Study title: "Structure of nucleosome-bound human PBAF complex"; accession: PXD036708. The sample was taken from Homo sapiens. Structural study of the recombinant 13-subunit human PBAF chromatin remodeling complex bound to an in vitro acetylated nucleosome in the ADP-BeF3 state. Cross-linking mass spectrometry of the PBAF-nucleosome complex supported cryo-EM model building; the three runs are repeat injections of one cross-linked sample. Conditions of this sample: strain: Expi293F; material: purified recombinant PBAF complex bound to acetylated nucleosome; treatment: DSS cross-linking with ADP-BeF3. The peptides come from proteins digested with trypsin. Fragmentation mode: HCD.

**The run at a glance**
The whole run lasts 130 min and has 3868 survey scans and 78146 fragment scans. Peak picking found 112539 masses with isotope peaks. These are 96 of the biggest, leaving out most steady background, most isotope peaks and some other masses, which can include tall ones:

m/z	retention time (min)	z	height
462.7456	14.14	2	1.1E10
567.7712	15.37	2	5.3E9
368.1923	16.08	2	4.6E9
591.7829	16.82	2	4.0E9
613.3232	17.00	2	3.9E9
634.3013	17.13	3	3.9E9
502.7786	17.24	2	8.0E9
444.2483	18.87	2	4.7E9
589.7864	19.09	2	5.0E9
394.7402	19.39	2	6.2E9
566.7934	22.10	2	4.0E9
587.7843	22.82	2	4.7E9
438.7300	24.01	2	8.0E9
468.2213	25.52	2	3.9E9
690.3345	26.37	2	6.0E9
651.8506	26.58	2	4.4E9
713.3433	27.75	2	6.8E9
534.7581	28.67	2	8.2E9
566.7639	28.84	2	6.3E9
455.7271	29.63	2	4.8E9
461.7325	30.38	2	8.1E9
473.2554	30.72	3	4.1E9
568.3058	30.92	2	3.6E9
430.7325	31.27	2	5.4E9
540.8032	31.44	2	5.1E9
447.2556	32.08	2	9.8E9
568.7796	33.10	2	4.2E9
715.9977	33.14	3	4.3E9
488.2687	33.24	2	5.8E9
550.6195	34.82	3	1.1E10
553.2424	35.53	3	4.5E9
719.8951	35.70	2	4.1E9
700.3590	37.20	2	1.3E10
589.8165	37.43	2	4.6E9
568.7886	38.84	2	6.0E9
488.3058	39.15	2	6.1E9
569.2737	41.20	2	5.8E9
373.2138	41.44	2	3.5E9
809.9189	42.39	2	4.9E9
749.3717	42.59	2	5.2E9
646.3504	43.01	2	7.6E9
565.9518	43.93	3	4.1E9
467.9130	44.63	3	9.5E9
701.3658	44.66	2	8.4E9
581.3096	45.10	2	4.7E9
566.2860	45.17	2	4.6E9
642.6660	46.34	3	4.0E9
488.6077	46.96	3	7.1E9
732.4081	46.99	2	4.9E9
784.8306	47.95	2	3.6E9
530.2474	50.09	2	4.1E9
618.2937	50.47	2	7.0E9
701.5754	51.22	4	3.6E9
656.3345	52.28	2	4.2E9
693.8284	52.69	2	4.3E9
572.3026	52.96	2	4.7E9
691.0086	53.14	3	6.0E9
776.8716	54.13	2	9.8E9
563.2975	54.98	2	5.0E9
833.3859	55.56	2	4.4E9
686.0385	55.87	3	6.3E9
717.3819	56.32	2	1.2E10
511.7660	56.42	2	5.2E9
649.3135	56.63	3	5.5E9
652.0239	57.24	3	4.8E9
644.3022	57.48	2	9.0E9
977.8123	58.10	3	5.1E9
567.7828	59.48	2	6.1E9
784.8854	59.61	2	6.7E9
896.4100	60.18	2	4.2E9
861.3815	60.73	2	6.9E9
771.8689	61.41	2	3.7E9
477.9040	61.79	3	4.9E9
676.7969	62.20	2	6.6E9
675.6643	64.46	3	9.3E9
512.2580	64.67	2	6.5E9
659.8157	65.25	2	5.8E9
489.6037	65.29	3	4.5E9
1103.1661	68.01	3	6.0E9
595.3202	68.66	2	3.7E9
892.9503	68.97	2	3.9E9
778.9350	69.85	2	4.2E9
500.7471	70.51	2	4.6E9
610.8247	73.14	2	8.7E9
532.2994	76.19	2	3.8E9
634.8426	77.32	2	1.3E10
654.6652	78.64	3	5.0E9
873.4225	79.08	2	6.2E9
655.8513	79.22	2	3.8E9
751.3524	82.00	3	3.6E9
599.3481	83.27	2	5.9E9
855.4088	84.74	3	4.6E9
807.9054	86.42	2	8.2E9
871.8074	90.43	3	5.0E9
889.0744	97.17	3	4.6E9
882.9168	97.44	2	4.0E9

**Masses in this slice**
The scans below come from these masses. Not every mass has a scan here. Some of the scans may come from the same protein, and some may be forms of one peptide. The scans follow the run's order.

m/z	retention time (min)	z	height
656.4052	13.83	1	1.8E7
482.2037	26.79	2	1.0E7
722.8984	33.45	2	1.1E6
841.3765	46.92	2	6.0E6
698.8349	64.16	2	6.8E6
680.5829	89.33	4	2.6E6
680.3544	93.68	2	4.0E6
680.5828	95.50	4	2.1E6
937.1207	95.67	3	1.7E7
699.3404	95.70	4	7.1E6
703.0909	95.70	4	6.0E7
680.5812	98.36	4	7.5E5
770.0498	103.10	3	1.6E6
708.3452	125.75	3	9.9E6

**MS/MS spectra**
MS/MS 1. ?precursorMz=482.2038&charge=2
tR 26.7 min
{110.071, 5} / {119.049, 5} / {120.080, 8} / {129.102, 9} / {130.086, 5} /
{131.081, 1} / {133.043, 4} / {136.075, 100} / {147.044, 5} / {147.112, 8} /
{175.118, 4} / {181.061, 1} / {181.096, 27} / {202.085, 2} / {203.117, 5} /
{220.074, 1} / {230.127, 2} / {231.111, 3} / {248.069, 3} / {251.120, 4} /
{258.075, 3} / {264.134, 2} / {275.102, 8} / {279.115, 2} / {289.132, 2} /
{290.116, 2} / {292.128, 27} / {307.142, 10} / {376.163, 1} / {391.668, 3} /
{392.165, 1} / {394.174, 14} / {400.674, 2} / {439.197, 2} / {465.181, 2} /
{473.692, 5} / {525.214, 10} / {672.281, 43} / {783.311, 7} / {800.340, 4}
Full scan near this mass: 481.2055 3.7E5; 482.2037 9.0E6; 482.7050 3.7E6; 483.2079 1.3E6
Annotation:
- y1 +K, 147.112
- y2 +C(cam), 307.142
- y3 +S, 394.174
- y4 +M, 525.214
- y5 +F, 672.281
- y6 +Q, 800.340
- y6^2+, 400.674
- b2 +YQ, 292.128
- b3 +F, 439.197
- y1-H2O, 129.102
- y1-NH3, 130.086
- y2-H2O, 289.132
- y2-NH3, 290.116
- y3-H2O, 376.163
- y6-NH3, 783.311
- y6-H2O^2+, 391.668
- y6-NH3^2+, 392.165
- b2-NH3, 275.102
- a2, 264.134
- prec-NH3^2+, 473.692
- SC(cam)-CO internal, 220.074
- SC(cam) internal, 248.069
- FM-CO internal, 251.120
- FM internal, 279.115
- Imm-F, 120.080
- Imm-C(cam), 133.043
- Imm-Y, 136.075
Assignment: YQFMSC(cam)K
Confidence in the match: very strong
From: Transcriptional adapter 2-beta (TADA2B, Q86TJ2)

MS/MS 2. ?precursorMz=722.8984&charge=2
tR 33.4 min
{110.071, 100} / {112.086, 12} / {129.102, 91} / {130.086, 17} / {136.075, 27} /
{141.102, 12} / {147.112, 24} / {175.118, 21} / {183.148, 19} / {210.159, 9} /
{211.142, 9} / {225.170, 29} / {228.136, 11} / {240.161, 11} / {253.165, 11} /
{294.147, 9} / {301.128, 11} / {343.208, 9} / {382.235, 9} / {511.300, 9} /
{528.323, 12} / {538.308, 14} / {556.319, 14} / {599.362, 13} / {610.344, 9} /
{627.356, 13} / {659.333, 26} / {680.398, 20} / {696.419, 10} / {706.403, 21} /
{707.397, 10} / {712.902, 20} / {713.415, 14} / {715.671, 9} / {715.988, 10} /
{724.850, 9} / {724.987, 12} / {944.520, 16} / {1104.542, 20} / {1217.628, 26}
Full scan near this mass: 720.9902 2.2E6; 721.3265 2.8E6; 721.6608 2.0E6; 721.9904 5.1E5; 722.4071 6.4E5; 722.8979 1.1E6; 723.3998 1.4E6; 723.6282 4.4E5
Annotation:
- y1 +R, 175.118
- y3 +PA, 343.208
- y9, 944.520
- y10 +C(cam), 1104.542
- y11 +L, 1217.628
- b2-H2O, 210.159
- b2-NH3, 211.142
- Imm-R-NH3, 112.086
Assignment: KVLC(cam)SSLNLSPAR
Confidence in the match: strong
From: Transcriptional adapter 2-beta (TADA2B, Q86TJ2)

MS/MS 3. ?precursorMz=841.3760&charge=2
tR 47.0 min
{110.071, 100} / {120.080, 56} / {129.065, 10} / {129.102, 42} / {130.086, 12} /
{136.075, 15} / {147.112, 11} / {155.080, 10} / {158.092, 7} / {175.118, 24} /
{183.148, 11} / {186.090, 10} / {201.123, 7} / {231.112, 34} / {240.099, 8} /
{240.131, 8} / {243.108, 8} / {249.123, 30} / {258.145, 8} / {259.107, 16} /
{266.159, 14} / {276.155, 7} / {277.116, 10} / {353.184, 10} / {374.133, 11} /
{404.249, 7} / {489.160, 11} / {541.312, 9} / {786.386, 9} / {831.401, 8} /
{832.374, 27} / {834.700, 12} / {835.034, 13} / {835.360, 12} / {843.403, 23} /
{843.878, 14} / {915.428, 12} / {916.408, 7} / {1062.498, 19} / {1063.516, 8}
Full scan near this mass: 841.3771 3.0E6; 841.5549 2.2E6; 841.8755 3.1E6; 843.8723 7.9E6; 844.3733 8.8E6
Annotation:
- y1 +K, 147.112
- y2 +E, 276.155
- y3 +K, 404.249
- y4 +H, 541.312
- y6 +NM, 786.386
- y7 +E, 915.428
- y8 +F, 1062.498
- b2 +EF, 277.116
- y1-H2O, 129.102
- y1-NH3, 130.086
- y2-H2O, 258.145
- b2-H2O, 259.107
- b3-H2O, 374.133
- b4-H2O, 489.160
- a2, 249.123
- prec-H2O^2+, 832.374
- HK internal, 266.159
- Imm-H, 110.071
- Imm-F, 120.080
Assignment: EFDDLFENMHKEK
Confidence in the match: very strong
From: Transcriptional adapter 2-beta (TADA2B, Q86TJ2)

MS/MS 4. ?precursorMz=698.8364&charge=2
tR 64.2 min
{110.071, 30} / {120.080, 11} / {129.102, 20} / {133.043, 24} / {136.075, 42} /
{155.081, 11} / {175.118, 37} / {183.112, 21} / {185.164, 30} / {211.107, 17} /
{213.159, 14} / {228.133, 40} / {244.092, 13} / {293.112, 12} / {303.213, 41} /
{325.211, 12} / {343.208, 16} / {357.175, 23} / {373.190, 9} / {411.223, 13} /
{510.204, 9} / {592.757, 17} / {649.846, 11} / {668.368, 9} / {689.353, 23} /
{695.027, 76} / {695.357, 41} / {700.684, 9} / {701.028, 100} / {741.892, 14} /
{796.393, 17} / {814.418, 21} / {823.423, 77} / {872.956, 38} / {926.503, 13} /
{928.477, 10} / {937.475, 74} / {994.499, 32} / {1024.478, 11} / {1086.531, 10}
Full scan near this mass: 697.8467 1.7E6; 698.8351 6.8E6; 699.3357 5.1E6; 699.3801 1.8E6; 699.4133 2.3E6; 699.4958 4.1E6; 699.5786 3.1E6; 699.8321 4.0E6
Annotation:
- y1 +R, 175.118
- y3 +PA, 343.208
- y4 +S(ph), 510.204
- y9, 1024.478
- y10^2+ +C(cam), 592.757
- b2 +VL, 213.159
- b3 +C(cam), 373.190
- y9-H3PO4, 926.503
- y10-H3PO4, 1086.531
- a2, 185.164
- prec-H3PO4^2+, 649.846
- Imm-C(cam), 133.043
Assignment: VLC(cam)SSLNLS(ph)PAR
Confidence in the match: weak
From: Transcriptional adapter 2-beta (TADA2B, Q86TJ2), if the peptide is right

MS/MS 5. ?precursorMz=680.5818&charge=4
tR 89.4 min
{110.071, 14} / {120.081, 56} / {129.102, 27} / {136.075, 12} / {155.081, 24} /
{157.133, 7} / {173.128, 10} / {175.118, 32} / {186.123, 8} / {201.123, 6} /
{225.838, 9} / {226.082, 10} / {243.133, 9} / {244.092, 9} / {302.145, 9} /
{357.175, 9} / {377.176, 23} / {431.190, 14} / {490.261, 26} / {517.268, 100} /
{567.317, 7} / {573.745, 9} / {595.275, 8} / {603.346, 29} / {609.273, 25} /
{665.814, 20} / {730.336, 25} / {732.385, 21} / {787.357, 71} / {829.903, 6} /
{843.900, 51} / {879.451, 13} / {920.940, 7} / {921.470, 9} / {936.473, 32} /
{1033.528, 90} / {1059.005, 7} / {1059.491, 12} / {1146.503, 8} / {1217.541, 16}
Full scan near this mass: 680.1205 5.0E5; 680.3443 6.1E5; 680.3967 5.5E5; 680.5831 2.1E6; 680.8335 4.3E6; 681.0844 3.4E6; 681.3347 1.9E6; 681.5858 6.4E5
Annotation:
- y1 +R, 175.118
- y3 +SD, 377.176
- y4 +L, 490.261
- y5 +L, 603.346
- y6 +E, 732.385
- y7 +F, 879.451
- y8 +G, 936.473
- y9 +P, 1033.528
- y9^2+, 517.268
- b2 +GK, 186.123
- b11, 1146.503
- b12 +A, 1217.541
- b12^2+, 609.273
- b13^2+ +I, 665.814
- b14^2+ +E, 730.336
- b15^2+ +N, 787.357
- b16^2+ +L, 843.900
- b18^2+ +PG, 920.940
- PG internal, 155.081
- LS-CO internal, 173.128
- LS internal, 201.123
- EN-H2O internal, 226.082
- IE internal, 243.133
- EN internal, 244.092
- IEN internal, 357.175
- PGFE internal, 431.190
- Imm-F, 120.081
Assignment: GKEDGKD(-h2o)SEFAAIENLPGFELLSDR
Confidence in the match: very weak
Also possible: GKED(-h2o)GKDSEFAAIENLPGFELLSDR [very weak]; GKE(-h2o)DGKDSEFAAIENLPGFELLSDR [very weak]; GKEDGKDS(-h2o)EFAAIENLPGFELLSDR [very weak]
The fragments leave the site open.
From: Transcriptional adapter 2-beta (TADA2B, Q86TJ2)

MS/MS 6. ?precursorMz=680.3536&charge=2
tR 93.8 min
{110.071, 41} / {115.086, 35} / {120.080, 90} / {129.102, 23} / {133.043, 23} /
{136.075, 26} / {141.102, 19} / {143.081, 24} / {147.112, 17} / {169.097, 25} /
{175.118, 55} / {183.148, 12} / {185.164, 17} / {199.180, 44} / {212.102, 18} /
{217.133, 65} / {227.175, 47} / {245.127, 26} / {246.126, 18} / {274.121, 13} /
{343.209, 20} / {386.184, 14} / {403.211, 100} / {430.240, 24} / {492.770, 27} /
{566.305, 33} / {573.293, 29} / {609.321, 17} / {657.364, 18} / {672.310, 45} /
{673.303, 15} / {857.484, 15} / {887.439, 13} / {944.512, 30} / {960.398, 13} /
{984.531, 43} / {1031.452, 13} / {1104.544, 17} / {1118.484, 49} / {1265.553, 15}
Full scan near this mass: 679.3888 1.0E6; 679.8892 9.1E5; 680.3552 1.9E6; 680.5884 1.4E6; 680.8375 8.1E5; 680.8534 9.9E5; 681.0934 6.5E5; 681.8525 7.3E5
Relative to scan 2, this peptide measures about 85.09 Da lighter. Shared peaks include scan 2's y1, y3, y9 and y10.
Annotation:
- y1 +R, 175.118
- y3 +PA, 343.209
- y4 +S, 430.240
- y6 +NL, 657.364
- y8 +SL, 857.484
- y9 +S, 944.512
- y10 +C(cam), 1104.544
- y11^2+ +L, 609.321
- b1 +(carb)-V, 143.081
- a1, 115.086
- Imm-C(cam), 133.043
Assignment: (carb)-VLC(cam)SSLNLSPAR
Confidence in the match: strong
From: Transcriptional adapter 2-beta (TADA2B, Q86TJ2)

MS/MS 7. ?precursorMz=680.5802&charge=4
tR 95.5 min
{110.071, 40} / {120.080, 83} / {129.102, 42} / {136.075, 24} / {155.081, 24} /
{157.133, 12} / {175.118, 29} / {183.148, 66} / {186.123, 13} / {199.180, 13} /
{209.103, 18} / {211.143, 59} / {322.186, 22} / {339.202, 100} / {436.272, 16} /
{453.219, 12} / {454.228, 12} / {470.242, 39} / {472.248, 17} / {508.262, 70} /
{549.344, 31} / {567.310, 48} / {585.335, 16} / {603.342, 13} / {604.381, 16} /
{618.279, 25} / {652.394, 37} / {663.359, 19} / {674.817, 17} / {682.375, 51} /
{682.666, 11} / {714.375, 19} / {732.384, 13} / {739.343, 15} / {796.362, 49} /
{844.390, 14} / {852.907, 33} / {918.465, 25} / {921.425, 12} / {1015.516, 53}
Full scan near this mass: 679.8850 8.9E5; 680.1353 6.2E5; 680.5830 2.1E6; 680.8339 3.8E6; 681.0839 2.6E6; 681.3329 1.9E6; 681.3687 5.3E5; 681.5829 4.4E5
Annotation: none made
Assignment: no reliable match

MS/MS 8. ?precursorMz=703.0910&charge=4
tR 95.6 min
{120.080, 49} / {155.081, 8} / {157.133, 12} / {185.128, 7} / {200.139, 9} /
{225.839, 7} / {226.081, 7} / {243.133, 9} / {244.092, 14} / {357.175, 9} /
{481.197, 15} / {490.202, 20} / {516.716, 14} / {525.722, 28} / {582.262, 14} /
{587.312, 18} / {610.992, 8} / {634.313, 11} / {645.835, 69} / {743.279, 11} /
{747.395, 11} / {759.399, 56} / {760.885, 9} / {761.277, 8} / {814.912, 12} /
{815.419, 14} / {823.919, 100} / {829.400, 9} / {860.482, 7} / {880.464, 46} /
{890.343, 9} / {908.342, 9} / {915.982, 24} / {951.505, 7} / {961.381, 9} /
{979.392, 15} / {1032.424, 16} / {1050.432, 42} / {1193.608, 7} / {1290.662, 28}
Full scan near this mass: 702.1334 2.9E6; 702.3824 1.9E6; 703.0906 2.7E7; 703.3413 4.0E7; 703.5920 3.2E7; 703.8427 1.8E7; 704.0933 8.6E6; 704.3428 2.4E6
Annotation:
- y5, 634.313
- y6 +L, 747.395
- y7 +L, 860.482
- y10 +GFE, 1193.608
- y11 +P, 1290.662
- y11^2+, 645.835
- y13^2+ +NL, 759.399
- y14^2+ +E, 823.919
- y15^2+ +I, 880.464
- y15^3+, 587.312
- y16^2+ +A, 915.982
- y16^3+, 610.992
- y17^2+ +A, 951.505
- b9, 979.392
- b9^2+, 490.202
- b10 +A, 1050.432
- b10^2+, 525.722
- b11^2+ +I, 582.262
- y14-H2O^2+, 814.912
- b7-H2O, 743.279
- b8-H2O, 890.343
- b9-H2O, 961.381
- b9-H2O^2+, 481.197
- b10-H2O, 1032.424
- b10-H2O^2+, 516.716
- PG internal, 155.081
- AI-CO internal, 157.133
- AI internal, 185.128
- EN-H2O internal, 226.081
- IE internal, 243.133
- EN internal, 244.092
- IEN internal, 357.175
- Imm-F, 120.080
- y14-H2O^2+ iso1, 815.419
Assignment: EDGKDSEFAAIENLPGFELLSDREK
Confidence in the match: strong
From: Transcriptional adapter 2-beta (TADA2B, Q86TJ2)

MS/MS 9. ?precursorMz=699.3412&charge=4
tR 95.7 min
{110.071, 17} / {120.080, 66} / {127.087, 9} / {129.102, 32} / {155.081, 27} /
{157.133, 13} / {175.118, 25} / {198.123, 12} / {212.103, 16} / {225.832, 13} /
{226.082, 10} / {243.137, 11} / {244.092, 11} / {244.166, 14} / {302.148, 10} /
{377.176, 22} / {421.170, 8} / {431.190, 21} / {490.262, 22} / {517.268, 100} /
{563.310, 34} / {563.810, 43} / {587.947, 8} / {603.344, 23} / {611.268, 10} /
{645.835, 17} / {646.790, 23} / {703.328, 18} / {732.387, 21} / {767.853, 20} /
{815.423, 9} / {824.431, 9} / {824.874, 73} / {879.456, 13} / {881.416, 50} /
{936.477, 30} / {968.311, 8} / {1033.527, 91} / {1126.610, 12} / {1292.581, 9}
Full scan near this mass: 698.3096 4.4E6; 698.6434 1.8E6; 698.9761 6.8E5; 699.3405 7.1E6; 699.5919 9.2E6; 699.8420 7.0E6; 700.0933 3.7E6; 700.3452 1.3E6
Annotation:
- y1 +R, 175.118
- y3 +SD, 377.176
- y4 +L, 490.262
- y5 +L, 603.344
- y6 +E, 732.387
- y7 +F, 879.456
- y8 +G, 936.477
- y9 +P, 1033.527
- y9^2+, 517.268
- b11^2+, 611.268
- b12 +A, 1292.581
- b12^2+, 646.790
- b13^2+ +I, 703.328
- b14^2+ +E, 767.853
- b15^2+ +N, 824.874
- b16^2+ +L, 881.416
- b16^3+, 587.947
- PG-CO internal, 127.087
- PG internal, 155.081
- EN-H2O internal, 226.082
- EN internal, 244.092
- PGF internal, 302.148
- PGFE internal, 431.190
- Imm-F, 120.080
Assignment: GKEDGK(cam)DSEFAAIENLPGFELLSDR
Confidence in the match: very weak
Also possible: GK(cam)EDGKDSEFAAIENLPGFELLSDR [very weak]; (cam)-GKEDGKDSEFAAIENLPGFELLSDR [very weak]; GKEDGKDSE(cam)FAAIENLPGFELLSDR [very weak]
The fragments leave the site open.
From: Transcriptional adapter 2-beta (TADA2B, Q86TJ2), if the peptide is right

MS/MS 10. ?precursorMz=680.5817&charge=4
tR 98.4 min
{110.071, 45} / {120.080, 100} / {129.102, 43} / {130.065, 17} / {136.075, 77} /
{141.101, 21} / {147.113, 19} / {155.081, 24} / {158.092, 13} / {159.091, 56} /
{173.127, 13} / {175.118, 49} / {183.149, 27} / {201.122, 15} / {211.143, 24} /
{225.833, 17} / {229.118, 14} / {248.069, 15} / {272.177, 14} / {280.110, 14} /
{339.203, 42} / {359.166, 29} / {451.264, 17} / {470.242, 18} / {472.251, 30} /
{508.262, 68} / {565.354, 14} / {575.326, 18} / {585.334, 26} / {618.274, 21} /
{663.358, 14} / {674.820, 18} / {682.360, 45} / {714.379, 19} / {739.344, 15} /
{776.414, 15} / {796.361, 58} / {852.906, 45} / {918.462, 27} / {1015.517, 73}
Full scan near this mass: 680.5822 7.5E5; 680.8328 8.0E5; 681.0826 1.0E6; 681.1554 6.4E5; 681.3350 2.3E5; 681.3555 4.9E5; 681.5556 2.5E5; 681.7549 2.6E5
Annotation:
- y1 +R, 175.118
- y3 +SD(-h2o), 359.166
- y4 +L, 472.251
- y5 +L, 585.334
- y6 +E, 714.379
- y8 +GF, 918.462
- y9 +P, 1015.517
- y9^2+, 508.262
- b12^2+, 618.274
- b13^2+ +I, 674.820
- b14^2+ +E, 739.344
- b15^2+ +N, 796.361
- b16^2+ +L, 852.906
- y1-NH3, 158.092
- PG internal, 155.081
- LS-CO internal, 173.127
- LP-CO internal, 183.149
- LS internal, 201.122
- LP internal, 211.143
- Imm-F, 120.080
Assignment: GKEDGKDSEFAAIENLPGFELLSD(-h2o)R
Confidence in the match: very weak
Also possible: GKEDGKDSEFAAIENLPGFELLS(-h2o)DR [very weak]
The fragments leave the site open.
From: Transcriptional adapter 2-beta (TADA2B, Q86TJ2), if the peptide is right

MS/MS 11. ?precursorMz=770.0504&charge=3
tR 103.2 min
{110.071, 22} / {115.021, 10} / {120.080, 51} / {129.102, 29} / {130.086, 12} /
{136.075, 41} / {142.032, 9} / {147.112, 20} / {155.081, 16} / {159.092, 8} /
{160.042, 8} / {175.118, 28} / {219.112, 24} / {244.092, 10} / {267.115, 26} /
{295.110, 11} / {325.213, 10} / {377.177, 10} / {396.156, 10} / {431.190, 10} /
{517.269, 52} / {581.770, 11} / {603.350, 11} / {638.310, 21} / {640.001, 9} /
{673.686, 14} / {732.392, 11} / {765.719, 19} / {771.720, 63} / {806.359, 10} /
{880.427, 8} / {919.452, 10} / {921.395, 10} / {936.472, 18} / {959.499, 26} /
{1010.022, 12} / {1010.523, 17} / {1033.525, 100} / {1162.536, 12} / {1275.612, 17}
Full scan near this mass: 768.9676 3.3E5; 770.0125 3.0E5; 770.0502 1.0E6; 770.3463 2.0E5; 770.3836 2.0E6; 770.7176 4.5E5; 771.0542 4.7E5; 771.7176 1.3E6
Annotation:
- y1 +R, 175.118
- y3 +SD, 377.177
- y5 +LL, 603.350
- y6 +E, 732.392
- y8 +GF, 936.472
- y9 +P, 1033.525
- y9^2+, 517.269
- b8, 806.359
- b9 +I, 919.452
- b11 +EN, 1162.536
- b11^2+, 581.770
- b12 +L, 1275.612
- b12^2+, 638.310
- b19^2+, 1010.022
- PG internal, 155.081
- FA internal, 219.112
- EN internal, 244.092
- PGFE internal, 431.190
- Imm-F, 120.080
- b19^2+ iso1, 1010.523
Assignment: GKDSEFAAIENLPGFELLSDR
Confidence in the match: very strong
From: Transcriptional adapter 2-beta (TADA2B, Q86TJ2)

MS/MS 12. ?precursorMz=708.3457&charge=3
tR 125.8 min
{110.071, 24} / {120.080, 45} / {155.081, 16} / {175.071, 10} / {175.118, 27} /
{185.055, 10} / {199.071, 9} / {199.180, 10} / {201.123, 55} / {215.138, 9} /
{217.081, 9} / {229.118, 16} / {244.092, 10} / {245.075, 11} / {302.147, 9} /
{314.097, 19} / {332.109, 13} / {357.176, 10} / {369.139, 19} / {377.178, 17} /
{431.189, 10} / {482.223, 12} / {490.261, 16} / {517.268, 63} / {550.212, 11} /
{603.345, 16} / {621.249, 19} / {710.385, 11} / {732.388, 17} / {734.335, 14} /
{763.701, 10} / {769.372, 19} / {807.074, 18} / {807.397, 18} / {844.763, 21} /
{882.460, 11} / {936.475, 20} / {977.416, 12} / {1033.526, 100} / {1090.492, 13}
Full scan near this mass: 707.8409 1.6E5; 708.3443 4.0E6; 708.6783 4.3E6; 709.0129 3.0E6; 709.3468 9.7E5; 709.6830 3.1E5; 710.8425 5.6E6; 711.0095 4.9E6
Against scan 11, the neutral mass is about 185.11 Da lighter. Shared peaks include scan 11's y1, y3, y5, y6, y8, y9 and y9^2+. Moved by the same mass: scan 11's b8 to 621.249 (b6 here), b9 to 734.335 (b7 here), b11 to 977.416 (b9 here), b12 to 1090.492 (b10 here).
Annotation:
- y1 +R, 175.118
- y3 +SD, 377.178
- y4 +L, 490.261
- y5 +L, 603.345
- y6 +E, 732.388
- y8 +GF, 936.475
- y9 +P, 1033.526
- y9^2+, 517.268
- b3 +DSE, 332.109
- b5 +FA, 550.212
- b6 +A, 621.249
- b7 +I, 734.335
- b9 +EN, 977.416
- b10 +L, 1090.492
- b2-H2O, 185.055
- b3-H2O, 314.097
- a2, 175.071
- PG internal, 155.081
- SE-H2O internal, 199.071
- LS internal, 201.123
- SE internal, 217.081
- EN internal, 244.092
- PGF internal, 302.147
- IEN internal, 357.176
- PGFE internal, 431.189
- Imm-F, 120.080
Assignment: DSEFAAIENLPGFELLSDR
Confidence in the match: very strong
From: Transcriptional adapter 2-beta (TADA2B, Q86TJ2)

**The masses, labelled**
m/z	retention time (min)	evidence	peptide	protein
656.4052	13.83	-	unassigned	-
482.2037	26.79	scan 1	YQFMSC(cam)K	TADA2B
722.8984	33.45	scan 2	KVLC(cam)SSLNLSPAR	TADA2B
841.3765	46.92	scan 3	EFDDLFENMHKEK	TADA2B
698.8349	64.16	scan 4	VLC(cam)SSLNLS(ph)PAR (uncertain)	TADA2B, if the peptide is right
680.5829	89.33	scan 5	GKEDGKD(-h2o)SEFAAIENLPGFELLSDR (site uncertain)	TADA2B
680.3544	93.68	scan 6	(carb)-VLC(cam)SSLNLSPAR	TADA2B
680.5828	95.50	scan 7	unassigned	-
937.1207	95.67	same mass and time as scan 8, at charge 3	EDGKDSEFAAIENLPGFELLSDREK	TADA2B
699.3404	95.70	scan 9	GKEDGK(cam)DSEFAAIENLPGFELLSDR (only a guess)	TADA2B, if the peptide is right
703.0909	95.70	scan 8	EDGKDSEFAAIENLPGFELLSDREK	TADA2B
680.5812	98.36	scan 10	GKEDGKDSEFAAIENLPGFELLSD(-h2o)R (only a guess)	TADA2B, if the peptide is right
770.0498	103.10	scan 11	GKDSEFAAIENLPGFELLSDR	TADA2B
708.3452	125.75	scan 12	DSEFAAIENLPGFELLSDR	TADA2B

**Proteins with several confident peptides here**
- Scans 1, 2, 3, 5, 6, 8, 11 and 12: 8 peptides of Transcriptional adapter 2-beta (TADA2B, Q86TJ2). These scans cover residues 263-282 and 330-368 of its 420 residues. Scans 4, 9 and 10 may belong here too.